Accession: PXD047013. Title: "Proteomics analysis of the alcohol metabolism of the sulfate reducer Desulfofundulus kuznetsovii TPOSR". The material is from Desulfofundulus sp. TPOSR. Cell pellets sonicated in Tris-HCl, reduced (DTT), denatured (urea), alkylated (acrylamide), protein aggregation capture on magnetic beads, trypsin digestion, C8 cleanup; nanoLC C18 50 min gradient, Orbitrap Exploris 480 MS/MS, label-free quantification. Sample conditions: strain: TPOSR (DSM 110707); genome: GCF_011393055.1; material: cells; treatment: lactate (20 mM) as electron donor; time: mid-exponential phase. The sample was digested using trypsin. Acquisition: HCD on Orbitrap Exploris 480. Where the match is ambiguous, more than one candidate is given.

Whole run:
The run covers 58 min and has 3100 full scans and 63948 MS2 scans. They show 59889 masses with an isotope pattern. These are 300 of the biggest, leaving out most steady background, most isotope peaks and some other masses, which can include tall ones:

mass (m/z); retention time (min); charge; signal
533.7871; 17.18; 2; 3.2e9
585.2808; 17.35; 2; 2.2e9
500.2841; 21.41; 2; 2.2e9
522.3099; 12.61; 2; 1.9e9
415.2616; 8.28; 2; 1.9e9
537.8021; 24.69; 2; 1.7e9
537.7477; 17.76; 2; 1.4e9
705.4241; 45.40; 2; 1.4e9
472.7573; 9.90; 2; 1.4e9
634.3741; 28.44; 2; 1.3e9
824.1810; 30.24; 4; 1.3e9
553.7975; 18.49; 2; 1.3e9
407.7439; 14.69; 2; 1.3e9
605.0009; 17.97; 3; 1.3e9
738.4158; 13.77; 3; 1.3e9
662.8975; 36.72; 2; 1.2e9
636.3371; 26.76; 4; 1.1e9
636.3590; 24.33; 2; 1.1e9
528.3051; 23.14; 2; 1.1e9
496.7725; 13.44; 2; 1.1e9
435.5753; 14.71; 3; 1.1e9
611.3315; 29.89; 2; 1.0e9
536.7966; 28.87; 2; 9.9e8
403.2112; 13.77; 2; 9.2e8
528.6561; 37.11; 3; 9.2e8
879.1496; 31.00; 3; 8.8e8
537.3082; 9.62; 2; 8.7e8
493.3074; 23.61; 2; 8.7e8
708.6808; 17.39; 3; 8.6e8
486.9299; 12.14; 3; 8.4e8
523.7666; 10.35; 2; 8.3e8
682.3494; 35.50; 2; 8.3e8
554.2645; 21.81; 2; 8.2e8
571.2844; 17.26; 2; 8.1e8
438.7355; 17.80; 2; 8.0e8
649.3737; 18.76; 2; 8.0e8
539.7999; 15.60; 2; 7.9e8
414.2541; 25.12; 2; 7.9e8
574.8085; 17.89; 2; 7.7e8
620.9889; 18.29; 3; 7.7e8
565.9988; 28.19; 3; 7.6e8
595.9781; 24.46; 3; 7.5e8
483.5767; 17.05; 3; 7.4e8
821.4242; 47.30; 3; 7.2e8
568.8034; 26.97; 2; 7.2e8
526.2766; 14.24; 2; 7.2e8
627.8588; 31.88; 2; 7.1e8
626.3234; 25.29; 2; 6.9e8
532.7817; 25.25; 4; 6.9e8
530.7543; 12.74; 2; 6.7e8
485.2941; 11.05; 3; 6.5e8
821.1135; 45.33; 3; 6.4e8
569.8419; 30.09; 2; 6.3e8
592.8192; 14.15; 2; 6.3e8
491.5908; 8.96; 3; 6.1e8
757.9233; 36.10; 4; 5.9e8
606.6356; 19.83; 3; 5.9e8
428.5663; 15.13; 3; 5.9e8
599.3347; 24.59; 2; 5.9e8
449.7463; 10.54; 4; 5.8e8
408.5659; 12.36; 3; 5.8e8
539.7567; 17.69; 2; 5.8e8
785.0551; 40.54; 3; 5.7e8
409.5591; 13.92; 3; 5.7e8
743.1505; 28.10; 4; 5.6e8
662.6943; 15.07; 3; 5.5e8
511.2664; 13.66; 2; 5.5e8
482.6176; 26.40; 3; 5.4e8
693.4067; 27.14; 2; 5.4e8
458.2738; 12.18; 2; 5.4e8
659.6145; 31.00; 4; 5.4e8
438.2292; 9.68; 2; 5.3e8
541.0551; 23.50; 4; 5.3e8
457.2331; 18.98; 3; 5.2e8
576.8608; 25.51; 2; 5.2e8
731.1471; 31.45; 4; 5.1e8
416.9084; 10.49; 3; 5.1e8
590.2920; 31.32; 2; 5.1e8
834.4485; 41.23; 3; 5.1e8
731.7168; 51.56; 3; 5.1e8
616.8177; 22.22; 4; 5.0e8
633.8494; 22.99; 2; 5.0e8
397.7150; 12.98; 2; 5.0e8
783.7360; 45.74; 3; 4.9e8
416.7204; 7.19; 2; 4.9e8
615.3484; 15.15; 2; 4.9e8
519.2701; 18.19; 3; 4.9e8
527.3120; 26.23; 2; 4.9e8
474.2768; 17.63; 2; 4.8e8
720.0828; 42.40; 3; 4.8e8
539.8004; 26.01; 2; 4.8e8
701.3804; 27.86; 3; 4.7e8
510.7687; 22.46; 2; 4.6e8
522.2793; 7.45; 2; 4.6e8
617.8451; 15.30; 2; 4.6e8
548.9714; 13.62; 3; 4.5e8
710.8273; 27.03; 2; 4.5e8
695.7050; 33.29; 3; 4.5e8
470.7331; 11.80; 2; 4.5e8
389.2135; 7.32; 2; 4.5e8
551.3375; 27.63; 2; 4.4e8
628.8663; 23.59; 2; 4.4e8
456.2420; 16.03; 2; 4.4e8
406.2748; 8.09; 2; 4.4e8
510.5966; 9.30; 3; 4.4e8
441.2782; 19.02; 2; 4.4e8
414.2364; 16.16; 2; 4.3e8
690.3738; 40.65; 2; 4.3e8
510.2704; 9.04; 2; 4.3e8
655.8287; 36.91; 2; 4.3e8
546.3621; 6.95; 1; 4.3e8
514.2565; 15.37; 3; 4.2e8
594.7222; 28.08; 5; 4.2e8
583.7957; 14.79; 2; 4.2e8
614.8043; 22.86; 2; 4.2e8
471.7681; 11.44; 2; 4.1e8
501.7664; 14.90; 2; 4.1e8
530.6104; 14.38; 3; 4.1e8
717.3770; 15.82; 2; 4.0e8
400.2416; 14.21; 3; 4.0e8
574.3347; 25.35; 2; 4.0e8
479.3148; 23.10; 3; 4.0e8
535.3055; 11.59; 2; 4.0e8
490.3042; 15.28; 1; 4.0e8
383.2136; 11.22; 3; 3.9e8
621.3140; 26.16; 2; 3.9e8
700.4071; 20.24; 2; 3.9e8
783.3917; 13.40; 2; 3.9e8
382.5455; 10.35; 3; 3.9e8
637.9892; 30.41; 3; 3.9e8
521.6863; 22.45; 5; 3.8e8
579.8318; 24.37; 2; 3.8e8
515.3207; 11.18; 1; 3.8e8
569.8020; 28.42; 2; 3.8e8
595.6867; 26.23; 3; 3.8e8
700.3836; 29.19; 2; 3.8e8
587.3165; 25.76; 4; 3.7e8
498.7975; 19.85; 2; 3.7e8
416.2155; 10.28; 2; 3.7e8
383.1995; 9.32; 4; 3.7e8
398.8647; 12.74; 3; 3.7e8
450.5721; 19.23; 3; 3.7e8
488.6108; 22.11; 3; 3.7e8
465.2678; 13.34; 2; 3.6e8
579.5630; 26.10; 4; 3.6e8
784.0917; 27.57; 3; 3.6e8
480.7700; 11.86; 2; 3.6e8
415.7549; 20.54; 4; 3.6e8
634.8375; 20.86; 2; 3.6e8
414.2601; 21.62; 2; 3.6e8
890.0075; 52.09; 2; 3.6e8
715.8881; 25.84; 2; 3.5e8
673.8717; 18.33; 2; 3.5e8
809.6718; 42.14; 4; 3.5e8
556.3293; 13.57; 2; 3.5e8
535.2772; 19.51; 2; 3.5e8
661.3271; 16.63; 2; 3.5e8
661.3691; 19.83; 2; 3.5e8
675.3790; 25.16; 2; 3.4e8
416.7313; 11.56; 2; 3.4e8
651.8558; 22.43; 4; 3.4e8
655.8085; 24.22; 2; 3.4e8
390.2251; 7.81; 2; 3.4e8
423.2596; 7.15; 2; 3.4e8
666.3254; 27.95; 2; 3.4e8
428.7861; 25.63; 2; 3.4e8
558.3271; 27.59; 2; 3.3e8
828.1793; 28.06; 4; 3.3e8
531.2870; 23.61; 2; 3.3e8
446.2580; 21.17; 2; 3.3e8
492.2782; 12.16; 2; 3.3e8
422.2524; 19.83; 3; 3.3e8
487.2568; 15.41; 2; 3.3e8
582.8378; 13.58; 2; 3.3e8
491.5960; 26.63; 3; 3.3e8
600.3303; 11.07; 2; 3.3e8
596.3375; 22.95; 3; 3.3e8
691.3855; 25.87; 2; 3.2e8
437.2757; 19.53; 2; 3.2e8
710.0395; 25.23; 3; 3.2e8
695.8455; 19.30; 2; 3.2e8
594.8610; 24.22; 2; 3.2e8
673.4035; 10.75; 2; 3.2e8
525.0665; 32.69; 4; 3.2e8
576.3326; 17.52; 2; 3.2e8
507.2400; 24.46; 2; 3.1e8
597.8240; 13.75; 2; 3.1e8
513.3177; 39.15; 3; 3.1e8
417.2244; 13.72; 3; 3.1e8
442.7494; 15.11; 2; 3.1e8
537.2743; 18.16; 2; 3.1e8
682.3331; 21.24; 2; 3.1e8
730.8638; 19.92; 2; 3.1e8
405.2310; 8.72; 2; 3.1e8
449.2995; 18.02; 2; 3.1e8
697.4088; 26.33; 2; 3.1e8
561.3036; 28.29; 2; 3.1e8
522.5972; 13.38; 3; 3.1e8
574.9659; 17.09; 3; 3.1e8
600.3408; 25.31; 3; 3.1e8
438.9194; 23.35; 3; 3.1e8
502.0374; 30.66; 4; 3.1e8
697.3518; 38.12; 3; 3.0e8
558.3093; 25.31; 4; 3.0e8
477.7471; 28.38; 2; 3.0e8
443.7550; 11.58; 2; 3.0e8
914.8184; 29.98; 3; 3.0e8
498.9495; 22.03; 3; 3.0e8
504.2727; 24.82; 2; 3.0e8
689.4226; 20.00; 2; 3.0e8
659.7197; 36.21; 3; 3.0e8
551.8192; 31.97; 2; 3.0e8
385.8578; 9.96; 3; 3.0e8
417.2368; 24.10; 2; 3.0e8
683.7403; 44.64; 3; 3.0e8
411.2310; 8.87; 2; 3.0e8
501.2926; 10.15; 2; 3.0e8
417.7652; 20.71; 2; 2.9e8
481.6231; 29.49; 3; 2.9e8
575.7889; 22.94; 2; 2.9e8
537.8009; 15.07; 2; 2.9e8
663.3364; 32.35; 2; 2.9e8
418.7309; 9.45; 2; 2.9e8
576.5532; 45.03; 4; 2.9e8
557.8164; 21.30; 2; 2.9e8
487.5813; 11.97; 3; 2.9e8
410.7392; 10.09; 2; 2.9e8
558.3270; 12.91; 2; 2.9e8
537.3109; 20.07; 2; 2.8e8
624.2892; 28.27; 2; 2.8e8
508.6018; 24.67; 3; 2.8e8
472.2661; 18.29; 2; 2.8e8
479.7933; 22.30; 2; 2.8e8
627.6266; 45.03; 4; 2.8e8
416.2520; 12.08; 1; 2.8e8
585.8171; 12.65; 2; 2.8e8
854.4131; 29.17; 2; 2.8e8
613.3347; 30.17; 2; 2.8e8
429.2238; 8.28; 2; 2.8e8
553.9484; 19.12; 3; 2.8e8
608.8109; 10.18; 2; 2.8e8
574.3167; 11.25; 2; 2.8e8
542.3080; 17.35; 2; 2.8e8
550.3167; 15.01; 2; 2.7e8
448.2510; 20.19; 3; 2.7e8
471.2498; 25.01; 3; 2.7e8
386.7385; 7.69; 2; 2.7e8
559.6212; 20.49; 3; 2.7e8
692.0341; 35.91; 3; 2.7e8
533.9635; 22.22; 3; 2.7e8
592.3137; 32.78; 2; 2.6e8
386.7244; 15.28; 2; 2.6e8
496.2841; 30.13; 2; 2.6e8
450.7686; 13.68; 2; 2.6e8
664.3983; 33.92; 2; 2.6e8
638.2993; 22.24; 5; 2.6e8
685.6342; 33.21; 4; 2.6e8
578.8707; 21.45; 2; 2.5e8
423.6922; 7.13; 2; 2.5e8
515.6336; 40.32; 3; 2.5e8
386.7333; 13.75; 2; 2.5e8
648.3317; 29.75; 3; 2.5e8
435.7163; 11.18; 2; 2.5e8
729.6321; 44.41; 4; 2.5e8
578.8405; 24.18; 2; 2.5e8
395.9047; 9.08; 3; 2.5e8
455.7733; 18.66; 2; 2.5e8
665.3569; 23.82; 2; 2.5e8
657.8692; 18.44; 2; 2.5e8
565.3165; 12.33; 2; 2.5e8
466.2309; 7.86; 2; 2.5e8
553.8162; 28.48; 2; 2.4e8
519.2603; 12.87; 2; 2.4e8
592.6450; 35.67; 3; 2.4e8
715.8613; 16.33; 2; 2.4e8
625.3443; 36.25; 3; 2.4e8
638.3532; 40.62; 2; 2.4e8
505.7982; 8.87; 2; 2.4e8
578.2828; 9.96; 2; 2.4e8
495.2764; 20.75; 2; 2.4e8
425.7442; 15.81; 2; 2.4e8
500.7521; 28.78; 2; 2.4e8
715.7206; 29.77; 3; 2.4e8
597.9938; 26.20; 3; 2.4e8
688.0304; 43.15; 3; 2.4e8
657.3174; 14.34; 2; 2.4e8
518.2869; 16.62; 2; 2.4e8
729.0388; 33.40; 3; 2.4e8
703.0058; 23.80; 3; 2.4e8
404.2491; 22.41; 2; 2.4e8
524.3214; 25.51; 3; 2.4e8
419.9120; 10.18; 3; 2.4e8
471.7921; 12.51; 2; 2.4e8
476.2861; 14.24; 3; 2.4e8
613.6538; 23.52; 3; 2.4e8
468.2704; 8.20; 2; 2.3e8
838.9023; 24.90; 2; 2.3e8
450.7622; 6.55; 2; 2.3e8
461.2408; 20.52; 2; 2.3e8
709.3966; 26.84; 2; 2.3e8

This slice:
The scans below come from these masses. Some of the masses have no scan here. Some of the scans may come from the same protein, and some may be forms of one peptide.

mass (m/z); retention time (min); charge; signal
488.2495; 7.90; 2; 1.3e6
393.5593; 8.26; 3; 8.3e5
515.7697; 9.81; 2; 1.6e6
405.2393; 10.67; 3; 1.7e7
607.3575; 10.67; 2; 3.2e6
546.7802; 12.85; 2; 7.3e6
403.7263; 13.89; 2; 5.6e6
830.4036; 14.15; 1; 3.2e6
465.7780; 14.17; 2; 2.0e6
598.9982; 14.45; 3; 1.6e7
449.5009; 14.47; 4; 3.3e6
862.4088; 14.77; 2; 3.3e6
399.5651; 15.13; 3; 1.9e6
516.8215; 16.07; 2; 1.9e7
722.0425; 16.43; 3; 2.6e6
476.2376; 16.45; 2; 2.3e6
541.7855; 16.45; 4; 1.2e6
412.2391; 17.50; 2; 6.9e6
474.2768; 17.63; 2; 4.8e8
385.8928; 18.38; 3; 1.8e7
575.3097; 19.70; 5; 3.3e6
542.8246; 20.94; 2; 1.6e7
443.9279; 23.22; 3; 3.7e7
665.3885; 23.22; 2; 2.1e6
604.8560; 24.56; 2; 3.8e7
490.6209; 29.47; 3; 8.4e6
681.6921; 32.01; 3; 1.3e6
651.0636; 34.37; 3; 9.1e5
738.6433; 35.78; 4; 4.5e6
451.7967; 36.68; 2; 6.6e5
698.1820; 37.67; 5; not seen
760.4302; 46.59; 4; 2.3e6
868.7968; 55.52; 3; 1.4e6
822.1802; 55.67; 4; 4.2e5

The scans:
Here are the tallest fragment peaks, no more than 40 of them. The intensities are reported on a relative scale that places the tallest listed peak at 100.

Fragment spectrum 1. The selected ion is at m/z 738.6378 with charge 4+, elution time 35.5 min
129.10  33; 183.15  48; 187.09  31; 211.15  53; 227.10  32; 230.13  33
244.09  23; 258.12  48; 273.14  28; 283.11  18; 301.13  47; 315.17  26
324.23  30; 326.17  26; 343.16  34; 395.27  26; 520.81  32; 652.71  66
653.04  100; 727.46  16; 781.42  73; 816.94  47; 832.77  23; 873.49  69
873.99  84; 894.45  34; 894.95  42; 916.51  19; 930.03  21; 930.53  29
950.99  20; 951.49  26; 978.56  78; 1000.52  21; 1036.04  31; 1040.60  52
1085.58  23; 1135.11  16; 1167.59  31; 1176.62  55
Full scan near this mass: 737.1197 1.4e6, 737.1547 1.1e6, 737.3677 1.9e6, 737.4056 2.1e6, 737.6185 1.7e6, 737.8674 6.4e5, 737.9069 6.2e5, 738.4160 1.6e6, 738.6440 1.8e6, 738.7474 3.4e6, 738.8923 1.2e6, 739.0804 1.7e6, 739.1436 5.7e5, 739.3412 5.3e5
Best hit: AGDVIPEVVAVIPEERTGDEKPFVMPR picked at isotope +1 (90%)
Protein: DNA ligase (ligA, A0A1M6IUE0, Desulfofundulus thermosubterraneus)
Peak identities:
| m/z | ion |
|---|---|
| 894.45 | y15^2+ |
| 950.99 | y16^2+ |
| 1000.52 | y17^2+ |
| 1036.04 | y18^2+ |
| 1085.58 | y19^2+ |
| 1135.11 | y20^2+ |
| 244.09 | b3 |
| 343.16 | b4 |
| 315.17 | a4 |
| 894.95 | y15^2+ isotope |
| 951.49 | y16^2+ isotope |

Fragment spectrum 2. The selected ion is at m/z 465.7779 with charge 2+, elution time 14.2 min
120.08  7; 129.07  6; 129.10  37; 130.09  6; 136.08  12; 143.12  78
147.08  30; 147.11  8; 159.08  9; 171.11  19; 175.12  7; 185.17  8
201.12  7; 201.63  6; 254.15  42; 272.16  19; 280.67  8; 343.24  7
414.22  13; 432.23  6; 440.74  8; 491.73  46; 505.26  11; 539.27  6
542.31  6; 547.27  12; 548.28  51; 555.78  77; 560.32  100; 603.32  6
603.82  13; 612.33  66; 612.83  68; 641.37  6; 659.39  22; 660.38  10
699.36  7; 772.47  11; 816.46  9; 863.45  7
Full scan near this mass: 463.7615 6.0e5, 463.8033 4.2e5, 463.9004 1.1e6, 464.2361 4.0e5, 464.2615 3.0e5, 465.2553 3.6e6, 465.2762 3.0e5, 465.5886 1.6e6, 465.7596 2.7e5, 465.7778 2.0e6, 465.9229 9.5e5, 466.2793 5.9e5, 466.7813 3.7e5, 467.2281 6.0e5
Best hit: ASLVPGMKK (99%)
Protein: Homoserine kinase (thrB, A0A1M6MCP8, Desulfofundulus thermosubterraneus)
Peak identities:
| m/z | ion |
|---|---|
| 147.11 | y1 |
| 560.32 | y5 |
| 280.67 | y5^2+ |
| 659.39 | y6 |
| 772.47 | y7 |
| 159.08 | b2 |
| 272.16 | b3 |
| 129.10 | y1-H2O |
| 130.09 | y1-NH3 |
| 254.15 | b3-H2O |
| 414.22 | int(PGMK) |

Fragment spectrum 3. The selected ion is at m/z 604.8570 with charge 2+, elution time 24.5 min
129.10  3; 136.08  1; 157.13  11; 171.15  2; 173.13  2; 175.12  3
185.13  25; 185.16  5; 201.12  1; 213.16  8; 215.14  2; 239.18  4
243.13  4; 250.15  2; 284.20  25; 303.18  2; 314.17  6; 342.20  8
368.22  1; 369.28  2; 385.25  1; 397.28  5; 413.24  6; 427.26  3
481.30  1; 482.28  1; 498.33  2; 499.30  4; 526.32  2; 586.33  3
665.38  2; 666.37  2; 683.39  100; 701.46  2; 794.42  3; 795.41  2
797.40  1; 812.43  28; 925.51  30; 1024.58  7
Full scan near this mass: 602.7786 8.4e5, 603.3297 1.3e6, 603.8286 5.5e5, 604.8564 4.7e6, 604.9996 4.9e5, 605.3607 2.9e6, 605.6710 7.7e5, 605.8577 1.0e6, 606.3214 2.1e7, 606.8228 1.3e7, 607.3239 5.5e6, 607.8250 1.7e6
Best hit: ALVLEPSPVGAR (99%)
Protein: a variant or close relative of Homoserine kinase (thrB, A0A1M6MCP8, Desulfofundulus thermosubterraneus)
Peak identities:
| m/z | ion |
|---|---|
| 175.12 | y1 |
| 303.18 | y3 |
| 499.30 | y5 |
| 586.33 | y6 |
| 683.39 | y7 |
| 342.20 | y7^2+ |
| 812.43 | y8 |
| 925.51 | y9 |
| 1024.58 | y10 |
| 185.13 | b2 |
| 284.20 | b3 |
| 397.28 | b4 |
| 526.32 | b5 |
| 482.28 | y5-NH3 |
| 665.38 | y7-H2O |
| 794.42 | y8-H2O |
| 795.41 | y8-NH3 |
| 157.13 | a2 |
| 369.28 | a4 |
| 498.33 | a5 |
| 213.16 | int(LV) |
| 215.14 | int(LE-CO) |
| 243.13 | int(LE) |

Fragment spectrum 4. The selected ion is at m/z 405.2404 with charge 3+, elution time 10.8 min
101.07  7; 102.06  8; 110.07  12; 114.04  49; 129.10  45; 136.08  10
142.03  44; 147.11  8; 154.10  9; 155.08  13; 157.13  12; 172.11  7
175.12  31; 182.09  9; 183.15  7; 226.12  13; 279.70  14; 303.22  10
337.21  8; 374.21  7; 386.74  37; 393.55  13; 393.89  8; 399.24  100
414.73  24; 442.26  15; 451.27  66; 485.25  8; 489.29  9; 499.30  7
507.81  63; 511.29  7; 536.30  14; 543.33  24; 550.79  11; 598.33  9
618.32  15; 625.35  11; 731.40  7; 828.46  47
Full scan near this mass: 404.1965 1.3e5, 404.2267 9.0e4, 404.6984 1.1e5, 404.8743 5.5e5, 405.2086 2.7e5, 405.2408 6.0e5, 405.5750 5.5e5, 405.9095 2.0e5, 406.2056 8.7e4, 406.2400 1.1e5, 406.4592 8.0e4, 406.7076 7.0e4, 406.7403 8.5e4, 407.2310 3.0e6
Best hit: QALEVDRVKR (99%)
Protein: Inosine-5'-monophosphate dehydrogenase (guaB, A0A1M6CIL3, Desulfofundulus thermosubterraneus)
Peak identities:
| m/z | ion |
|---|---|
| 175.12 | y1 |
| 303.22 | y2 |
| 279.70 | y4^2+ |
| 337.21 | y5^2+ |
| 386.74 | y6^2+ |
| 451.27 | y7^2+ |
| 507.81 | y8^2+ |
| 543.33 | y9^2+ |
| 442.26 | y7-H2O^2+ |
| 499.30 | y8-NH3^2+ |
| 182.09 | b2-H2O |
| 511.29 | b9-H2O^2+ |
| 101.07 | a1 |
| 172.11 | a2 |
| 399.24 | precursor-H2O^3+ |
| 102.06 | Imm-E |

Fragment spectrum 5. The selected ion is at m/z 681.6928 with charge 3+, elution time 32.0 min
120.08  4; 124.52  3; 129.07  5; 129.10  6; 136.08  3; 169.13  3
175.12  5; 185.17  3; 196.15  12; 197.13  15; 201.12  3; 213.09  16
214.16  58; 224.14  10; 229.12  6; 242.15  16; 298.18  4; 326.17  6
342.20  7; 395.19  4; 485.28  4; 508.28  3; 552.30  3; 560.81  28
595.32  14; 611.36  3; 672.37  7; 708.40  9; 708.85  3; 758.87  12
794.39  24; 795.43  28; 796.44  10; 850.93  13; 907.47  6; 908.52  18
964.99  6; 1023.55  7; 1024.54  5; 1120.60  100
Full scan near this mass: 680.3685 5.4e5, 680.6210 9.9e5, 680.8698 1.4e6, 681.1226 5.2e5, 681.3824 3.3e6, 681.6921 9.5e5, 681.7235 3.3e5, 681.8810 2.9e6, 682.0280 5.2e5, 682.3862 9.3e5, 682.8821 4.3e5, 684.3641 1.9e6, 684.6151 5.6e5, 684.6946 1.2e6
Best hit: LDLLATAMEDRLHQPYR picked at isotope +1 (90%)
Protein: Homoserine kinase (thrB, A0A1M6MCP8, Desulfofundulus thermosubterraneus)
Peak identities:
| m/z | ion |
|---|---|
| 175.12 | y1 |
| 485.28 | y7^2+ |
| 758.87 | y12^2+ |
| 794.39 | y13^2+ |
| 850.93 | y14^2+ |
| 907.47 | y15^2+ |
| 964.99 | y16^2+ |
| 229.12 | b2 |
| 342.20 | b3 |
| 201.12 | a2 |
| 136.08 | Imm-Y |

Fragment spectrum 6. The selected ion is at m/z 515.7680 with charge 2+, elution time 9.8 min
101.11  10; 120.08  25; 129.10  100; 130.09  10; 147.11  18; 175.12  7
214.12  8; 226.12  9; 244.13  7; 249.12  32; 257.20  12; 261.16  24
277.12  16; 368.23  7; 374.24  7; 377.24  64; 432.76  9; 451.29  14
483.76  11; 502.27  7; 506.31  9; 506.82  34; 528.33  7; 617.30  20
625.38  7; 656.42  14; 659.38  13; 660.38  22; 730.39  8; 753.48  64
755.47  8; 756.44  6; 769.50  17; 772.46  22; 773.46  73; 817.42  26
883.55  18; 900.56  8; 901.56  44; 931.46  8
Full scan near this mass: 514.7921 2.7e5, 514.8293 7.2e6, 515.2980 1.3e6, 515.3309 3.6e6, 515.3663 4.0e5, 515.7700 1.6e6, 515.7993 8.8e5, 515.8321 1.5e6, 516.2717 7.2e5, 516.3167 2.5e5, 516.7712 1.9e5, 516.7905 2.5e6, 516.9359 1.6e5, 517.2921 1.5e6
Best hit: VNSLDQQAR (90%)
Protein: DNA ligase (ligA, A0A1M6IUE0, Desulfofundulus thermosubterraneus)
Peak identities:
| m/z | ion |
|---|---|
| 175.12 | y1 |
| 502.27 | y4 |
| 617.30 | y5 |
| 730.39 | y6 |
| 817.42 | y7 |
| 931.46 | y8 |
| 214.12 | b2 |

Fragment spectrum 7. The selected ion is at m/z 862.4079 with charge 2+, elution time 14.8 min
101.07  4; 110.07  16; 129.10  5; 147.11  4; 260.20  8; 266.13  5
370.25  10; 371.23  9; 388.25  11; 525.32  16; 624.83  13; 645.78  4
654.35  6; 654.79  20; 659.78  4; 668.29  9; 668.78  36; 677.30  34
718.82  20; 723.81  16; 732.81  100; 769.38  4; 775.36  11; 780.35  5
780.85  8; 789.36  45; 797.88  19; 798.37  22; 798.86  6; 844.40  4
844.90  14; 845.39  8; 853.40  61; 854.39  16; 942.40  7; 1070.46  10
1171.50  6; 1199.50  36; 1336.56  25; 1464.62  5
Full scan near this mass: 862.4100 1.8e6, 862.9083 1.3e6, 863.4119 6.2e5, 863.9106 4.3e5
Best hit: EGSSDRYFQEHQLK (99%)
Protein: Inosine-5'-monophosphate dehydrogenase (guaB, A0A1M6CIL3, Desulfofundulus thermosubterraneus)
Peak identities:
| m/z | ion |
|---|---|
| 147.11 | y1 |
| 260.20 | y2 |
| 388.25 | y3 |
| 525.32 | y4 |
| 654.35 | y5 |
| 624.83 | y9^2+ |
| 769.38 | y12^2+ |
| 797.88 | y13^2+ |
| 942.40 | b8 |
| 1070.46 | b9 |
| 1199.50 | b10 |
| 1336.56 | b11 |
| 668.78 | b11^2+ |
| 1464.62 | b12 |
| 732.81 | b12^2+ |
| 789.36 | b13^2+ |
| 129.10 | y1-H2O |
| 370.25 | y3-H2O |
| 371.23 | y3-NH3 |
| 659.78 | b11-H2O^2+ |
| 723.81 | b12-H2O^2+ |
| 780.35 | b13-H2O^2+ |
| 780.85 | b13-NH3^2+ |
| 1171.50 | a10 |
| 853.40 | precursor-H2O^2+ |
| 266.13 | int(HQ) |
| 101.07 | Imm-Q |
| 110.07 | Imm-H |

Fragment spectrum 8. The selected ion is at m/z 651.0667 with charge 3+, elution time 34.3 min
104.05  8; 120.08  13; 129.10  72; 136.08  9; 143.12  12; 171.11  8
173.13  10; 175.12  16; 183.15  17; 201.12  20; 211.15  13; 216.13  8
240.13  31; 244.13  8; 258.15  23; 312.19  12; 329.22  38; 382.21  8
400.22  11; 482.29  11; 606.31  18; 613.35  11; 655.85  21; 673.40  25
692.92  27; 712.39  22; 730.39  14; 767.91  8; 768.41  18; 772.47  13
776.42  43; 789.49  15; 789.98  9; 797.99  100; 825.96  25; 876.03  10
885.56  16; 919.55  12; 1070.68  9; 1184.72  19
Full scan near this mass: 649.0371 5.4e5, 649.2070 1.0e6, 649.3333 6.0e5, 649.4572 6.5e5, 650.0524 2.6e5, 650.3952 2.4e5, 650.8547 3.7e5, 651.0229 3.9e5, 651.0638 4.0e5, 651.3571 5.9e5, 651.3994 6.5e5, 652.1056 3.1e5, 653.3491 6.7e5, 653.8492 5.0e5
Best hit: ISGVPITVNGKLVGILTNR (99%)
Protein: Inosine-5'-monophosphate dehydrogenase (guaB, A0A1M6CIL3, Desulfofundulus thermosubterraneus)
Peak identities:
| m/z | ion |
|---|---|
| 175.12 | y1 |
| 673.40 | y6 |
| 772.47 | y7 |
| 885.56 | y8 |
| 1070.68 | y10 |
| 1184.72 | y11 |
| 692.92 | y13^2+ |
| 797.99 | y15^2+ |
| 876.03 | y17^2+ |
| 919.55 | y18^2+ |
| 201.12 | b2 |
| 258.15 | b3 |
| 240.13 | b3-H2O |
| 173.13 | a2 |
| 143.12 | int(GI-CO) |
| 171.11 | int(GI) |
| 183.15 | int(PI-CO) |
| 211.15 | int(PI) |
| 244.13 | int(SGV) |
| 312.19 | int(PIT) |

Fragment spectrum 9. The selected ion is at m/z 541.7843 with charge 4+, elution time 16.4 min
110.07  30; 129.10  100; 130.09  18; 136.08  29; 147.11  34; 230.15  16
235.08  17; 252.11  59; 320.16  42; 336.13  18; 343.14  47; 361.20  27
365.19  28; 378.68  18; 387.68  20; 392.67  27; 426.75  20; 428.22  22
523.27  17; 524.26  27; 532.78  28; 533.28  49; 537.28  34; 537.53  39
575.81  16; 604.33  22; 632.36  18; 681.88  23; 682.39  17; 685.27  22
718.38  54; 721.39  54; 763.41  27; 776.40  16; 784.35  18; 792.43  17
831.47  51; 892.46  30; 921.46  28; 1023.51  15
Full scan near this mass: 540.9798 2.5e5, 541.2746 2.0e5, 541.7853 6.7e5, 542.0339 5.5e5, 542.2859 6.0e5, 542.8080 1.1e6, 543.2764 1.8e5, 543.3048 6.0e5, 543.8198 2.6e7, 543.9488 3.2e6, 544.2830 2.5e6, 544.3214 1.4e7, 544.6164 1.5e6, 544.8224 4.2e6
Best hit: ESHPHDVVITKEAPNYSLK (90%)
Protein: Inosine-5'-monophosphate dehydrogenase (guaB, A0A1M6CIL3, Desulfofundulus thermosubterraneus)
Peak identities:
| m/z | ion |
|---|---|
| 147.11 | y1 |
| 721.39 | y6 |
| 361.20 | y6^2+ |
| 792.43 | y7 |
| 921.46 | y8 |
| 575.81 | y10^2+ |
| 632.36 | y11^2+ |
| 681.88 | y12^2+ |
| 604.33 | y16^3+ |
| 129.10 | y1-H2O |
| 130.09 | y1-NH3 |
| 336.13 | b3-H2O |
| 685.27 | b6-H2O |
| 343.14 | b6-H2O^2+ |
| 784.35 | b7-H2O |
| 392.67 | b7-H2O^2+ |
| 537.28 | precursor-H2O^4+ |
| 537.53 | precursor-NH3^4+ |
| 230.15 | int(TK) |
| 110.07 | Imm-H |
| 136.08 | Imm-Y |

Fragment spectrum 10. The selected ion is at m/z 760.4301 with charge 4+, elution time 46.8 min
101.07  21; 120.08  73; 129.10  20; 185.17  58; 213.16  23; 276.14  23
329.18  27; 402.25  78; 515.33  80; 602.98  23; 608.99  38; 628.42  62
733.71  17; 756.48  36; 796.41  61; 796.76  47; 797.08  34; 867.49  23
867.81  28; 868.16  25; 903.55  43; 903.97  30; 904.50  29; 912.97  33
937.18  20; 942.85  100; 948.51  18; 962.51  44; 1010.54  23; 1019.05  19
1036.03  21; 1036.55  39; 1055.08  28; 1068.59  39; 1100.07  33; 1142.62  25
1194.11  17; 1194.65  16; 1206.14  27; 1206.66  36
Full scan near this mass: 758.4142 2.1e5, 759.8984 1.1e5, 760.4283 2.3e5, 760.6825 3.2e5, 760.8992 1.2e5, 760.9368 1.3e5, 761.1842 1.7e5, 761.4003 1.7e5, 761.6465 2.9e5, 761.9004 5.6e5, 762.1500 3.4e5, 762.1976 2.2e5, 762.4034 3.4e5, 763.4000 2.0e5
Best hit: LVPEGVEGRVPYRGPLSETVFQLIGGLR (90%)
Protein: Inosine-5'-monophosphate dehydrogenase (guaB, A0A1M6CIL3, Desulfofundulus thermosubterraneus)
Peak identities:
| m/z | ion |
|---|---|
| 402.25 | y4 |
| 515.33 | y5 |
| 628.42 | y6 |
| 756.48 | y7 |
| 903.55 | y8 |
| 867.49 | y24^3+ |
| 942.85 | y26^3+ |
| 213.16 | b2 |
| 1019.05 | b19^2+ |
| 1068.59 | b20^2+ |
| 1206.14 | b22^2+ |
| 1010.54 | b19-NH3^2+ |
| 185.17 | a2 |
| 276.14 | int(FQ) |
| 101.07 | Imm-Q |
| 120.08 | Imm-F |

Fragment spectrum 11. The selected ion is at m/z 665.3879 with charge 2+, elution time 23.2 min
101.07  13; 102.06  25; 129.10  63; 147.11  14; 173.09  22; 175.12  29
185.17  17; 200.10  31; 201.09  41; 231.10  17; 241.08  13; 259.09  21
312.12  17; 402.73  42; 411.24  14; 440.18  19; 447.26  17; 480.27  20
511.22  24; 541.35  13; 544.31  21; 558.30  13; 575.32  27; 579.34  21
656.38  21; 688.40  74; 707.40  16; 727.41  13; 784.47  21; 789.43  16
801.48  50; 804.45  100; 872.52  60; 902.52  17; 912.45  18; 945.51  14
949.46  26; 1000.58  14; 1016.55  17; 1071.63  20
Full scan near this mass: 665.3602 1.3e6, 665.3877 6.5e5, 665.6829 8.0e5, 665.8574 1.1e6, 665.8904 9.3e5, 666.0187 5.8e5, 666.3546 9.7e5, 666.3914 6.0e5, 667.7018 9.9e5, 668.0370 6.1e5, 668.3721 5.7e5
Best hit: VLAYRGEIPGVR (90%)
Protein: Small ribosomal subunit protein uS14 (rpsZ, A0A1M6G9B6, Desulfofundulus thermosubterraneus)
Peak identities:
| m/z | ion |
|---|---|
| 175.12 | y1 |
| 541.35 | y5 |
| 727.41 | y7 |
| 447.26 | b4 |
| 789.43 | b7 |
| 902.52 | b8 |
| 411.24 | y4-NH3 |
| 185.17 | a2 |
| 656.38 | precursor-H2O^2+ |
| 102.06 | Imm-E |
Probably co-isolated: EEAQAIIQQATK, charge 2, m/z 665.36; its peaks: y1 147.11, b2 259.09, y5 575.32, y6 688.40, y7 801.48, y8 872.52, y9 1000.58, y10 1071.63

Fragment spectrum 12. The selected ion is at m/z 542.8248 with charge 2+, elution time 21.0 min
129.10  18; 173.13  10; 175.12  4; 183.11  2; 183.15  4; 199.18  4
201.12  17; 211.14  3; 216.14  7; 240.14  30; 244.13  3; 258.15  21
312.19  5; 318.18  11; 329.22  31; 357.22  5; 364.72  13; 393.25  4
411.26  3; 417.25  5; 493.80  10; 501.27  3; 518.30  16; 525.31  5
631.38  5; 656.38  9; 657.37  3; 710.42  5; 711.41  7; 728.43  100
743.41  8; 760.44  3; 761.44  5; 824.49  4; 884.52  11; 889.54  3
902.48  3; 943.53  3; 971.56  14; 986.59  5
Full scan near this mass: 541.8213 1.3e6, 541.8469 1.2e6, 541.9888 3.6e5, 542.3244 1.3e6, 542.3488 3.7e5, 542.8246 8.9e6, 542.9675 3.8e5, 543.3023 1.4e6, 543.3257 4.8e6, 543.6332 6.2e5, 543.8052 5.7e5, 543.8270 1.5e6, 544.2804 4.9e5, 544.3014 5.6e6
Compared with scan 8, this peptide measures about 866.54 Da lighter. The peaks in common include that scan's b2 and b3. Moved by the same mass, divided by the ion's charge: that scan's y11 to 318.18 (y3 here), y15^2+ to 364.72 (y7^2+ here).
Best hit: ISGVPITVNGK (99%)
Protein: Inosine-5'-monophosphate dehydrogenase (guaB, A0A1M6CIL3, Desulfofundulus thermosubterraneus)
Peak identities:
| m/z | ion |
|---|---|
| 318.18 | y3 |
| 417.25 | y4 |
| 518.30 | y5 |
| 631.38 | y6 |
| 728.43 | y7 |
| 364.72 | y7^2+ |
| 884.52 | y9 |
| 971.56 | y10 |
| 201.12 | b2 |
| 258.15 | b3 |
| 357.22 | b4 |
| 129.10 | y1-H2O |
| 501.27 | y5-NH3 |
| 711.41 | y7-NH3 |
| 183.11 | b2-H2O |
| 240.14 | b3-H2O |
| 173.13 | a2 |
| 329.22 | a4 |
| 183.15 | int(PI-CO) |
| 211.14 | int(PI) |
| 244.13 | int(SGV) |
| 312.19 | int(PIT) |
| 411.26 | int(VPIT) |
| 525.31 | int(PITVN) |

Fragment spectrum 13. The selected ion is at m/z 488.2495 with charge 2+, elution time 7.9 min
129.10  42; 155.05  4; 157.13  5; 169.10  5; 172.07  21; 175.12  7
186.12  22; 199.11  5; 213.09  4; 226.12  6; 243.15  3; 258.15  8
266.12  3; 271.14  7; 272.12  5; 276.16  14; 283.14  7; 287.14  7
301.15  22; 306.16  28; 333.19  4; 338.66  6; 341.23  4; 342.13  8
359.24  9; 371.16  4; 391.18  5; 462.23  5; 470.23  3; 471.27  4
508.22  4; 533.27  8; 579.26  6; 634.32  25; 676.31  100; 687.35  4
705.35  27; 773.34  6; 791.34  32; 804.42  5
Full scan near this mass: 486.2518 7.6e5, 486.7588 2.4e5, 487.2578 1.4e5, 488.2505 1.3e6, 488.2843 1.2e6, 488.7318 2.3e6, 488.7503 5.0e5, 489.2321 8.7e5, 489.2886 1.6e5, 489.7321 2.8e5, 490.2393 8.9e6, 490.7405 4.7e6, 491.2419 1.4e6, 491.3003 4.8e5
Best hit: GNVATAEGTR (99%)
Protein: Inosine-5'-monophosphate dehydrogenase (guaB, A0A1M6CIL3, Desulfofundulus thermosubterraneus)
Peak identities:
| m/z | ion |
|---|---|
| 175.12 | y1 |
| 333.19 | y3 |
| 462.23 | y4 |
| 533.27 | y5 |
| 634.32 | y6 |
| 705.35 | y7 |
| 804.42 | y8 |
| 172.07 | b2 |
| 271.14 | b3 |
| 687.35 | y7-H2O |
| 155.05 | b2-NH3 |
| 243.15 | a3 |

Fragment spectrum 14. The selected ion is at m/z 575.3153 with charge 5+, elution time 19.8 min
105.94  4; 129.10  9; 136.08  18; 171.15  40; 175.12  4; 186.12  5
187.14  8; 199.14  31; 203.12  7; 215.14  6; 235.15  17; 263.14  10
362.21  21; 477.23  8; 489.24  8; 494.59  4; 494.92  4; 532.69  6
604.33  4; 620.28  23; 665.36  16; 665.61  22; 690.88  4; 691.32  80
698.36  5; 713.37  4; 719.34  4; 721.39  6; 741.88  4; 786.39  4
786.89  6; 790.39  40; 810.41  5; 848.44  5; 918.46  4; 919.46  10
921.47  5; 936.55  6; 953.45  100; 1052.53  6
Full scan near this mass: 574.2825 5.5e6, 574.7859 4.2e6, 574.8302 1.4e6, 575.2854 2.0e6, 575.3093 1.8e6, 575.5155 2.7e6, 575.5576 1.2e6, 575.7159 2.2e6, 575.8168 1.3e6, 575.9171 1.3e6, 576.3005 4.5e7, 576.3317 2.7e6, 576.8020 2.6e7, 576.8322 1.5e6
Relative to scan 9, this peptide measures about 708.43 Da heavier. Shared peaks include scan 9's y6, y8 and y16^3+.
Best hit: ITPAGLRESHPHDVVITKEAPNYSLK (60%)
Protein: Inosine-5'-monophosphate dehydrogenase (guaB, A0A1M6CIL3, Desulfofundulus thermosubterraneus), if the peptide is right
Peak identities:
| m/z | ion |
|---|---|
| 721.39 | y6 |
| 921.47 | y8 |
| 604.33 | y16^3+ |
| 215.14 | b2 |
| 129.10 | y1-H2O |
| 848.44 | y15-H2O^2+ |
| 187.14 | a2 |
| 136.08 | Imm-Y |
Probably co-isolated: VVYVAMNAER, charge 2, m/z 576.30; its peaks: y1 175.12, b2 199.14, b3 362.21, y4 489.24, y5 620.28, y6 691.32, y7 790.39, y8 953.45, y9 1052.53

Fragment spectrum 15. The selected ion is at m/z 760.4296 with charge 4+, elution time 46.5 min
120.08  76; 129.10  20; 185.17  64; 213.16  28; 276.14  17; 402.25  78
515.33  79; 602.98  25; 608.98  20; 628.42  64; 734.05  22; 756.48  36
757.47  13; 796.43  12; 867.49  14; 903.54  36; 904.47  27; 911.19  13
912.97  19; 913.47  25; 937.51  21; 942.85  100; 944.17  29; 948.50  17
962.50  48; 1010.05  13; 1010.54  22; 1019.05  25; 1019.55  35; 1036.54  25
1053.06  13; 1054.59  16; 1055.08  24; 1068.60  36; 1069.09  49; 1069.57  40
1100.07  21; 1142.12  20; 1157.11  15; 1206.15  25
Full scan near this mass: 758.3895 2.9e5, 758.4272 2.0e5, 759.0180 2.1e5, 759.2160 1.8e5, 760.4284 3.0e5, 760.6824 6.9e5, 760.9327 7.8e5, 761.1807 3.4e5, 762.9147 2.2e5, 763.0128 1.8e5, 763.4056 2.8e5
Same precursor as scan 10 and at about the same time. Shared peaks include that scan's b22^2+, y4, y5, y6, y7, y8, y24^3+ and y26^3+.
Best hit: LVPEGVEGRVPYRGPLSETVFQLIGGLR (90%)
Protein: Inosine-5'-monophosphate dehydrogenase (guaB, A0A1M6CIL3, Desulfofundulus thermosubterraneus)
Peak identities:
| m/z | ion |
|---|---|
| 402.25 | y4 |
| 515.33 | y5 |
| 628.42 | y6 |
| 756.48 | y7 |
| 903.54 | y8 |
| 867.49 | y24^3+ |
| 942.85 | y26^3+ |
| 213.16 | b2 |
| 937.51 | b9 |
| 1019.05 | b19^2+ |
| 1068.60 | b20^2+ |
| 1142.12 | b21^2+ |
| 1206.15 | b22^2+ |
| 1019.55 | b10-NH3 |
| 1010.05 | b19-H2O^2+ |
| 1010.54 | b19-NH3^2+ |
| 185.17 | a2 |
| 276.14 | int(FQ) |
| 120.08 | Imm-F |

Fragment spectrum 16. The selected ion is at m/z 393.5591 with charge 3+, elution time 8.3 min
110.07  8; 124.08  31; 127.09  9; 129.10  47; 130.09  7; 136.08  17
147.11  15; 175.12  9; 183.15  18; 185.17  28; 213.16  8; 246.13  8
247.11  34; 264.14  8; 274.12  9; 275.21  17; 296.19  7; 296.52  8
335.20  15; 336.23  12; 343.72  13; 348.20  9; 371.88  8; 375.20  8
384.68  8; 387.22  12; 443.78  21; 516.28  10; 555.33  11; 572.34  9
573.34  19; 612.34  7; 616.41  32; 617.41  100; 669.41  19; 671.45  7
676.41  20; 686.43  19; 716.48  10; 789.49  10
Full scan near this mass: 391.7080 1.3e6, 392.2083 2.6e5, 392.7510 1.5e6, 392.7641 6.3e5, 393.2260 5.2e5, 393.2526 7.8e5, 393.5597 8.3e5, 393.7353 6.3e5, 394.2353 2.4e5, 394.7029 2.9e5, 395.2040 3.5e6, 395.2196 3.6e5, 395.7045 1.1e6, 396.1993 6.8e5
Best hit: QYPLSAKDKK picked at isotope +1 (99%)
Protein: Inosine-5'-monophosphate dehydrogenase (guaB, A0A1M6CIL3, Desulfofundulus thermosubterraneus)
Peak identities:
| m/z | ion |
|---|---|
| 147.11 | y1 |
| 275.21 | y2 |
| 676.41 | y6 |
| 789.49 | y7 |
| 443.78 | y8^2+ |
| 296.19 | y8^3+ |
| 516.28 | b9^2+ |
| 129.10 | y1-H2O |
| 130.09 | y1-NH3 |
| 572.34 | y5-NH3 |
| 274.12 | b2-H2O |
| 264.14 | a2 |
| 387.22 | precursor-H2O^3+ |
| 612.34 | int(PLSAKD) |
| 136.08 | Imm-Y |
| 296.52 | y8^3+ isotope |
| 573.34 | y5-NH3 isotope |

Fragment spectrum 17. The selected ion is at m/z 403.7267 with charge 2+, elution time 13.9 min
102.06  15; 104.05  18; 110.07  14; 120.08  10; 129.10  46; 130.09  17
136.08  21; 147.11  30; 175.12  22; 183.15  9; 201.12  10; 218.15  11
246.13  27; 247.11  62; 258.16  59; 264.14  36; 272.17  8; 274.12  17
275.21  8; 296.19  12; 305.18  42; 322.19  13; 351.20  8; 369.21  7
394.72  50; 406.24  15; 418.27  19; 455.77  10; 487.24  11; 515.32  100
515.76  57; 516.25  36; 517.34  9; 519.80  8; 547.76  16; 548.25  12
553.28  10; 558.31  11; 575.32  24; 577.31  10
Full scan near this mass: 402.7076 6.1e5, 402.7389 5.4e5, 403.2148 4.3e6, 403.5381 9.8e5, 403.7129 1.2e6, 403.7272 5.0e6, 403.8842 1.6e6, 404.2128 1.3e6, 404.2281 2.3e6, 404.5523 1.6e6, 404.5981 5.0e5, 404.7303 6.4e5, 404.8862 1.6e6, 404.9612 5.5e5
Best hit: QYPLSAK (98%)
Protein: Inosine-5'-monophosphate dehydrogenase (guaB, A0A1M6CIL3, Desulfofundulus thermosubterraneus)
Peak identities:
| m/z | ion |
|---|---|
| 147.11 | y1 |
| 218.15 | y2 |
| 305.18 | y3 |
| 418.27 | y4 |
| 515.32 | y5 |
| 258.16 | y5^2+ |
| 129.10 | y1-H2O |
| 130.09 | y1-NH3 |
| 201.12 | y2-NH3 |
| 274.12 | b2-H2O |
| 264.14 | a2 |
| 394.72 | precursor-H2O^2+ |
| 369.21 | int(PLSA) |
| 136.08 | Imm-Y |

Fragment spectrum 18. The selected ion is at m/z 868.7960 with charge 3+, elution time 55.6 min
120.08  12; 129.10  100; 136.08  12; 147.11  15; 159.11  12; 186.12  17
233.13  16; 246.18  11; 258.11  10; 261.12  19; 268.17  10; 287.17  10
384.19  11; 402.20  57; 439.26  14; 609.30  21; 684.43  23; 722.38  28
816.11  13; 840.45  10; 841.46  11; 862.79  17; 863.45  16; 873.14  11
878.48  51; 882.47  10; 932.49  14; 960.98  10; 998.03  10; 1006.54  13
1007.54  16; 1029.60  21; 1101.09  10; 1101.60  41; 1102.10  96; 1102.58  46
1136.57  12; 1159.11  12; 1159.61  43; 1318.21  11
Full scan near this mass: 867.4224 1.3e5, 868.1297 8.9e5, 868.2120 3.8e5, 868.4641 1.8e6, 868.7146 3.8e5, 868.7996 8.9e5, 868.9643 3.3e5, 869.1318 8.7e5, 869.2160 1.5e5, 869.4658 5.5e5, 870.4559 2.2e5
Best hit: no peptide assigned

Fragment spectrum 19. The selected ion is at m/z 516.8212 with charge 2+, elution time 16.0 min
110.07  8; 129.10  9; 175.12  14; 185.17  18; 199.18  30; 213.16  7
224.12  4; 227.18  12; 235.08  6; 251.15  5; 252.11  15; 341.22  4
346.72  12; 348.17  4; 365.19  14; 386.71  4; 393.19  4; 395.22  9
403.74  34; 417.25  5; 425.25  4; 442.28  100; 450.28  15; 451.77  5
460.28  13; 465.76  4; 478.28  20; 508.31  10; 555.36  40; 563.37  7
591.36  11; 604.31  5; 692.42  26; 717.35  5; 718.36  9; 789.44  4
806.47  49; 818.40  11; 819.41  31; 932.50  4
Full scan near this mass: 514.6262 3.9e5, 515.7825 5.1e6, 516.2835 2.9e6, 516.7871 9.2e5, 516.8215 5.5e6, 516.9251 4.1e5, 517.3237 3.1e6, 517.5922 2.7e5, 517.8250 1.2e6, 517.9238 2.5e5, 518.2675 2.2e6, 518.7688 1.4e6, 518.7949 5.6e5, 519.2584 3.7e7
Best hit: LINHIPVAR (99%)
Protein: Homoserine kinase (thrB, A0A1M6MCP8, Desulfofundulus thermosubterraneus)
Peak identities:
| m/z | ion |
|---|---|
| 175.12 | y1 |
| 442.28 | y4 |
| 555.36 | y5 |
| 692.42 | y6 |
| 346.72 | y6^2+ |
| 806.47 | y7 |
| 403.74 | y7^2+ |
| 460.28 | y8^2+ |
| 227.18 | b2 |
| 341.22 | b3 |
| 478.28 | b4 |
| 591.36 | b5 |
| 425.25 | y4-NH3 |
| 789.44 | y7-NH3 |
| 395.22 | y7-NH3^2+ |
| 451.77 | y8-NH3^2+ |
| 199.18 | a2 |
| 450.28 | a4 |
| 563.37 | a5 |
| 508.31 | precursor-NH3^2+ |
| 224.12 | int(NH-CO) |
| 251.15 | int(HI) |
| 252.11 | int(NH) |
| 365.19 | int(INH) |
| 110.07 | Imm-H |

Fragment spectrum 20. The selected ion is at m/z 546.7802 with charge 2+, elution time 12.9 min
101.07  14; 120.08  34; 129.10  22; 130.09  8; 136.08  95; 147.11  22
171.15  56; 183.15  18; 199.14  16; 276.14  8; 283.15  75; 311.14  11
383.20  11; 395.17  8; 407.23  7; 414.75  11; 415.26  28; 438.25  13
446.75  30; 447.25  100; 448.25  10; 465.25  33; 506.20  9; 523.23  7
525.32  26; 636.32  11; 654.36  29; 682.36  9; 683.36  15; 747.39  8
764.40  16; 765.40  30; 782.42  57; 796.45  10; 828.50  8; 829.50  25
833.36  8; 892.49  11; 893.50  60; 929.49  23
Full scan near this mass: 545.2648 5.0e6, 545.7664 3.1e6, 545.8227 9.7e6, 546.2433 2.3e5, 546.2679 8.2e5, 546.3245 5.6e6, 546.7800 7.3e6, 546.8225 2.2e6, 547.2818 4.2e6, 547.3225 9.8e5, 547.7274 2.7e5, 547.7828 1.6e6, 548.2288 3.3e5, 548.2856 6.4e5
Compared with scan 7, the neutral mass is about 631.26 Da lighter. The peaks in common include that scan's y1, y4 and y5. Moved by the same mass: that scan's b8 to 311.14 (b2 here), b12 to 833.36 (b6 here).
Best hit: YFQEHQLK (99%)
Protein: Inosine-5'-monophosphate dehydrogenase (guaB, A0A1M6CIL3, Desulfofundulus thermosubterraneus)
Peak identities:
| m/z | ion |
|---|---|
| 147.11 | y1 |
| 525.32 | y4 |
| 654.36 | y5 |
| 782.42 | y6 |
| 929.49 | y7 |
| 465.25 | y7^2+ |
| 311.14 | b2 |
| 833.36 | b6 |
| 129.10 | y1-H2O |
| 130.09 | y1-NH3 |
| 764.40 | y6-H2O |
| 765.40 | y6-NH3 |
| 383.20 | y6-NH3^2+ |
| 283.15 | a2 |
| 276.14 | int(FQ) |
| 395.17 | int(QEH) |
| 523.23 | int(QEHQ) |
| 101.07 | Imm-Q |
| 120.08 | Imm-F |
| 136.08 | Imm-Y |

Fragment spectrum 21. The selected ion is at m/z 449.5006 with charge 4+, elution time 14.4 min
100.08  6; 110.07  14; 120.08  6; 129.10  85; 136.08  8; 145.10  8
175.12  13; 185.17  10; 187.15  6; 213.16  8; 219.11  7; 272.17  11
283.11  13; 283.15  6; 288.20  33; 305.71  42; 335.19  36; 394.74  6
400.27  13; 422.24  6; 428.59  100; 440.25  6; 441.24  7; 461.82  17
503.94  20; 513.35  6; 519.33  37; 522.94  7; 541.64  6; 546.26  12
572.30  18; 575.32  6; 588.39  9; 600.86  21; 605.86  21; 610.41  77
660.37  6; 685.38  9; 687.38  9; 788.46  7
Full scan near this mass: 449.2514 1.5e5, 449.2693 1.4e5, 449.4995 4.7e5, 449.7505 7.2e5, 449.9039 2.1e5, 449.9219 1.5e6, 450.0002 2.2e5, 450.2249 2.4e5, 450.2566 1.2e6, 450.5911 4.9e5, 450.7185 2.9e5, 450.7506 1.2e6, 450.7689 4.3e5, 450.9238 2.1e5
Best hit: ATLHNEDIIKEKDIR (99%)
Protein: DNA ligase (ligA, A0A1M6IUE0, Desulfofundulus thermosubterraneus)
Peak identities:
| m/z | ion |
|---|---|
| 175.12 | y1 |
| 288.20 | y2 |
| 660.37 | y5 |
| 788.46 | y6 |
| 394.74 | y6^2+ |
| 503.94 | y12^3+ |
| 541.64 | y13^3+ |
| 575.32 | y14^3+ |
| 145.10 | a2 |
| 110.07 | Imm-H |

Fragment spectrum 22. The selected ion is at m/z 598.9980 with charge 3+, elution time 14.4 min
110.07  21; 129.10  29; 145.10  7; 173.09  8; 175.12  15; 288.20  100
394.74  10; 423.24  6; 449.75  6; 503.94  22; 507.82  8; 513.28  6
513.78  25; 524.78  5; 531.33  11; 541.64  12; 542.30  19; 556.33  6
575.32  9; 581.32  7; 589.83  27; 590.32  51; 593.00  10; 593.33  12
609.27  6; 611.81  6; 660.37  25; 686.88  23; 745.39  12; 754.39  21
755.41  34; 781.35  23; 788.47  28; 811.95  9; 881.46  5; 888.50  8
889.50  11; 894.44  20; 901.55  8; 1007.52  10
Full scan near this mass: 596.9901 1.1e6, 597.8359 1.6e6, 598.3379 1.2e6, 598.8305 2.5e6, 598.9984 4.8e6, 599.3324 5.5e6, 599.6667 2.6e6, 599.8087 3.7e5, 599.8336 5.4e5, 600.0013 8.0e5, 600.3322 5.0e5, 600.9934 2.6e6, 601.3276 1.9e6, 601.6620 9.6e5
Same neutral mass as scan 21, at another charge and at about the same time. Shared peaks include that scan's y1, y2, y5, y6, y6^2+, y12^3+, y13^3+ and y14^3+.
Best hit: ATLHNEDIIKEKDIR (99%)
Protein: DNA ligase (ligA, A0A1M6IUE0, Desulfofundulus thermosubterraneus)
Peak identities:
| m/z | ion |
|---|---|
| 175.12 | y1 |
| 288.20 | y2 |
| 531.33 | y4 |
| 660.37 | y5 |
| 788.47 | y6 |
| 394.74 | y6^2+ |
| 901.55 | y7 |
| 507.82 | y8^2+ |
| 686.88 | y11^2+ |
| 755.41 | y12^2+ |
| 503.94 | y12^3+ |
| 811.95 | y13^2+ |
| 541.64 | y13^3+ |
| 575.32 | y14^3+ |
| 173.09 | b2 |
| 423.24 | b4 |
| 781.35 | b7 |
| 894.44 | b8 |
| 1007.52 | b9 |
| 754.39 | b13^2+ |
| 556.33 | y9-H2O^2+ |
| 745.39 | b13-H2O^2+ |
| 145.10 | a2 |
| 593.00 | precursor-H2O^3+ |
| 593.33 | precursor-NH3^3+ |
| 110.07 | Imm-H |

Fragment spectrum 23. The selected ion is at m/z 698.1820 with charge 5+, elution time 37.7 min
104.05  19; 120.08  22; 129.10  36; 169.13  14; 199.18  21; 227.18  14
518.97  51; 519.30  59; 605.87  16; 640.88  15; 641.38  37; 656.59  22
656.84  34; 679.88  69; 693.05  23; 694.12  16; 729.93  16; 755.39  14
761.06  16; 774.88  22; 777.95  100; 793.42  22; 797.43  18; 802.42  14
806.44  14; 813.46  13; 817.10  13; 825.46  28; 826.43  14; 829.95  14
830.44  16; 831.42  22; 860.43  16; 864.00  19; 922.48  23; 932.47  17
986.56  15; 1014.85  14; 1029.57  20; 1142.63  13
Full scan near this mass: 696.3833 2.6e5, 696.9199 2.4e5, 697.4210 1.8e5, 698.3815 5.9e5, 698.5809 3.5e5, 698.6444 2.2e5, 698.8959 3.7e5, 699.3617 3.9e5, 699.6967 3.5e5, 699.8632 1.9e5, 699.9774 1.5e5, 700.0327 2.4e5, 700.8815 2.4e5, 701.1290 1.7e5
Best hit: DFSKPVGEVMTKDNLVTAPVGTTLEQAKEILR (90%)
Protein: Inosine-5'-monophosphate dehydrogenase (guaB, A0A1M6CIL3, Desulfofundulus thermosubterraneus)
Peak identities:
| m/z | ion |
|---|---|
| 986.56 | y8 |
| 679.88 | y12^2+ |
| 777.95 | y14^2+ |
| 518.97 | y14^3+ |
| 813.46 | y15^2+ |
| 864.00 | y16^2+ |
| 860.43 | b8 |
| 774.88 | b14^2+ |
| 831.42 | b15^2+ |
| 922.48 | b17-H2O^2+ |
| 199.18 | int(IL-CO) |
| 227.18 | int(IL) |
| 104.05 | Imm-M |
| 120.08 | Imm-F |
| 519.30 | y14^3+ isotope |

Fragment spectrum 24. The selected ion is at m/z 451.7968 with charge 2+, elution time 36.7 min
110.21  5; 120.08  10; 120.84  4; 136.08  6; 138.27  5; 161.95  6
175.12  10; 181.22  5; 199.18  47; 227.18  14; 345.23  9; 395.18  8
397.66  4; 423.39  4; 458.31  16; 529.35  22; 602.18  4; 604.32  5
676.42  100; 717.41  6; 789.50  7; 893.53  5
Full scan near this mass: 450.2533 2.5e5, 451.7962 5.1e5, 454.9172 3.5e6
Best hit: LIFALGIR (99%)
Protein: DNA ligase (ligA, A0A1M6IUE0, Desulfofundulus thermosubterraneus)
Peak identities:
| m/z | ion |
|---|---|
| 175.12 | y1 |
| 345.23 | y3 |
| 458.31 | y4 |
| 529.35 | y5 |
| 676.42 | y6 |
| 789.50 | y7 |
| 227.18 | b2 |
| 199.18 | a2 |
| 120.08 | Imm-F |

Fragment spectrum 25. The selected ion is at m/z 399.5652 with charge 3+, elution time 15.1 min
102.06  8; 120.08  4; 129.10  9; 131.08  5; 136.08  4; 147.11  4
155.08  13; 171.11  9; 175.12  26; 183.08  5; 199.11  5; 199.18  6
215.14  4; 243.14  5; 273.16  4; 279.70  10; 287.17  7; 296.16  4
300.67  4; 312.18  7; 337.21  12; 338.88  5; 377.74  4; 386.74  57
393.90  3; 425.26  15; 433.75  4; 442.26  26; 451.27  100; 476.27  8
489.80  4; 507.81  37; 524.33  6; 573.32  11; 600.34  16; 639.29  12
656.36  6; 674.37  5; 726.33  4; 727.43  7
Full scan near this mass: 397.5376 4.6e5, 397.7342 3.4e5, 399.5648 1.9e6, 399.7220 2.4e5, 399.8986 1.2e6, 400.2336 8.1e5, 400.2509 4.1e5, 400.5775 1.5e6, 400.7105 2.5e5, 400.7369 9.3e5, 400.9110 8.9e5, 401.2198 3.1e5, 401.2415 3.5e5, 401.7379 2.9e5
Relative to scan 4, this peptide measures about 17.03 Da lighter. Recurring here: scan 4's y1, y4^2+, y5^2+, y6^2+, y7^2+ and y8^2+.
Best hit: [-17.0265]-QALEVDRVKR (99%)
Protein: Inosine-5'-monophosphate dehydrogenase (guaB, A0A1M6CIL3, Desulfofundulus thermosubterraneus)
Peak identities:
| m/z | ion |
|---|---|
| 175.12 | y1 |
| 279.70 | y4^2+ |
| 337.21 | y5^2+ |
| 386.74 | y6^2+ |
| 451.27 | y7^2+ |
| 507.81 | y8^2+ |
| 338.88 | y8^3+ |
| 183.08 | b2 |
| 296.16 | b3 |
| 377.74 | y6-H2O^2+ |
| 442.26 | y7-H2O^2+ |
| 155.08 | a2 |
| 215.14 | int(LE-CO) |
| 243.14 | int(LE) |
| 102.06 | Imm-E |

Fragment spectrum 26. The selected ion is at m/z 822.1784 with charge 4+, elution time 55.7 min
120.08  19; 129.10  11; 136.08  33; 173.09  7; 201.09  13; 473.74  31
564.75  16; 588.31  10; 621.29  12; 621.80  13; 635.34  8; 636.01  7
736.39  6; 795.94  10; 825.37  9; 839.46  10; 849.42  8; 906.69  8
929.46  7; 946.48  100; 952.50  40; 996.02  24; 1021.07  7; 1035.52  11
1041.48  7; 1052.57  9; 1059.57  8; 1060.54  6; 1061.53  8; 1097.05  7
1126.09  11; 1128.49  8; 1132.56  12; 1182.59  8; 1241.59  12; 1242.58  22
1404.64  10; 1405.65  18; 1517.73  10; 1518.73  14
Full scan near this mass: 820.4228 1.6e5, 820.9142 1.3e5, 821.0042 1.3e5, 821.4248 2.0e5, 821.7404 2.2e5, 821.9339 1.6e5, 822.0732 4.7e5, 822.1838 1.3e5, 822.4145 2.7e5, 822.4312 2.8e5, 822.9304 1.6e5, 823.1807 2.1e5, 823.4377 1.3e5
Best hit: SEHGVISDPIFLSPESPISEALLLMERYR (90%)
Protein: Inosine-5'-monophosphate dehydrogenase (guaB, A0A1M6CIL3, Desulfofundulus thermosubterraneus)
Peak identities:
| m/z | ion |
|---|---|
| 795.94 | y13^2+ |
| 839.46 | y14^2+ |
| 952.50 | y16^2+ |
| 635.34 | y16^3+ |
| 996.02 | y17^2+ |
| 1052.57 | y18^2+ |
| 1126.09 | y19^2+ |
| 825.37 | b8 |
| 1035.52 | b10 |
| 1182.59 | b11 |
| 1061.53 | b20^2+ |
| 1097.05 | b21^2+ |
| 120.08 | Imm-F |
| 136.08 | Imm-Y |

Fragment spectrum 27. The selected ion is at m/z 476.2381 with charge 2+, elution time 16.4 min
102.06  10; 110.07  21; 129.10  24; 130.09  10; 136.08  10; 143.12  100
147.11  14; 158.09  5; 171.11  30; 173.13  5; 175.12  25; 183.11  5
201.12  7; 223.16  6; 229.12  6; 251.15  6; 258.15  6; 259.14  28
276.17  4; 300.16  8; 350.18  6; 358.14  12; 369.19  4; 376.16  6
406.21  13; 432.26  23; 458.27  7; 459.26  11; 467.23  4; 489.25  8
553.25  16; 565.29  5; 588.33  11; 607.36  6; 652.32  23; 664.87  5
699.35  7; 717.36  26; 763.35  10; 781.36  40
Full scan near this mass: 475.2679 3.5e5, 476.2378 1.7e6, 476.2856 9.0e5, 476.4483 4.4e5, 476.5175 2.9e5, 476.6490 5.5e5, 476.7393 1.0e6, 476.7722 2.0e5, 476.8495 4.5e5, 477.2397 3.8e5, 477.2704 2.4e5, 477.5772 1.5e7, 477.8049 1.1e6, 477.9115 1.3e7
Best hit: VDTAHGHSK (65%)
Protein: Inosine-5'-monophosphate dehydrogenase (guaB, A0A1M6CIL3, Desulfofundulus thermosubterraneus), if the peptide is right
Peak identities:
| m/z | ion |
|---|---|
| 147.11 | y1 |
| 565.29 | y5 |
| 369.19 | y7^2+ |
| 129.10 | y1-H2O |
| 130.09 | y1-NH3 |
| 467.23 | precursor-H2O^2+ |
| 110.07 | Imm-H |

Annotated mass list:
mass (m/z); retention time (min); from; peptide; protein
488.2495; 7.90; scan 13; GNVATAEGTR; guaB
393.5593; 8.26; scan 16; QYPLSAKDKK picked at isotope +1; guaB
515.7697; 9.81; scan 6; VNSLDQQAR; ligA
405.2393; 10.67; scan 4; QALEVDRVKR; guaB
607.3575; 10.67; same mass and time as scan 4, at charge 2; QALEVDRVKR; guaB
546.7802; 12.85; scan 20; YFQEHQLK; guaB
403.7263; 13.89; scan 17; QYPLSAK; guaB
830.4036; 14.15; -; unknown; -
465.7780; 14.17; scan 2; ASLVPGMKK; thrB
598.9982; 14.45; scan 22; ATLHNEDIIKEKDIR; ligA
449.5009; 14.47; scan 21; ATLHNEDIIKEKDIR; ligA
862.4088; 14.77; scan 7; EGSSDRYFQEHQLK; guaB
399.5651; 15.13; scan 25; [-17.0265]-QALEVDRVKR; guaB
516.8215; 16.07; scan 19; LINHIPVAR; thrB
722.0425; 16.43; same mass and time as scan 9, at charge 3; ESHPHDVVITKEAPNYSLK; guaB
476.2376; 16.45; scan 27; VDTAHGHSK (uncertain); guaB, if the peptide is right
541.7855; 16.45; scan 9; ESHPHDVVITKEAPNYSLK; guaB
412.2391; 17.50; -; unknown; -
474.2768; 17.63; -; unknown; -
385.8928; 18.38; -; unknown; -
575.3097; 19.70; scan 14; ITPAGLRESHPHDVVITKEAPNYSLK (uncertain); guaB, if the peptide is right
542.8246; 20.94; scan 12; ISGVPITVNGK; guaB
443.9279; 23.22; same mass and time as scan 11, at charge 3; VLAYRGEIPGVR; rpsZ
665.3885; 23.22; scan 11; VLAYRGEIPGVR; rpsZ
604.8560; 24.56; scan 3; ALVLEPSPVGAR; a variant or close relative of thrB
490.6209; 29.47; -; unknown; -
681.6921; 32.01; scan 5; LDLLATAMEDRLHQPYR picked at isotope +1; thrB
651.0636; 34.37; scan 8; ISGVPITVNGKLVGILTNR; guaB
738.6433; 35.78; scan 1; AGDVIPEVVAVIPEERTGDEKPFVMPR picked at isotope +1; ligA
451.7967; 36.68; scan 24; LIFALGIR; ligA
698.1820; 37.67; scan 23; DFSKPVGEVMTKDNLVTAPVGTTLEQAKEILR; guaB
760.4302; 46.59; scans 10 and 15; LVPEGVEGRVPYRGPLSETVFQLIGGLR; guaB
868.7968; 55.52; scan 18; unknown; -
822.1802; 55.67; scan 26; SEHGVISDPIFLSPESPISEALLLMERYR; guaB

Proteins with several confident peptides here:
- Scans 1, 6, 21, 22 and 24: 4 peptides of DNA ligase (ligA, A0A1M6IUE0, Desulfofundulus thermosubterraneus). These scans cover residues 291-299, 356-370, 380-406 and 510-517 of its 668 residues.
- Scans 2, 3, 5 and 19: 4 peptides of Homoserine kinase (thrB, A0A1M6MCP8, Desulfofundulus thermosubterraneus) or of its close relatives.
- Scans 4, 7, 8, 9, 10, 12, 13, 15, 16, 17, 20, 23, 25 and 26: 12 peptides of Inosine-5'-monophosphate dehydrogenase (guaB, A0A1M6CIL3, Desulfofundulus thermosubterraneus). These scans cover residues 82-139, 146-177, 207-216, 277-286, 397-438 and 468-486 of its 486 residues. Scans 14 and 27 may belong here too.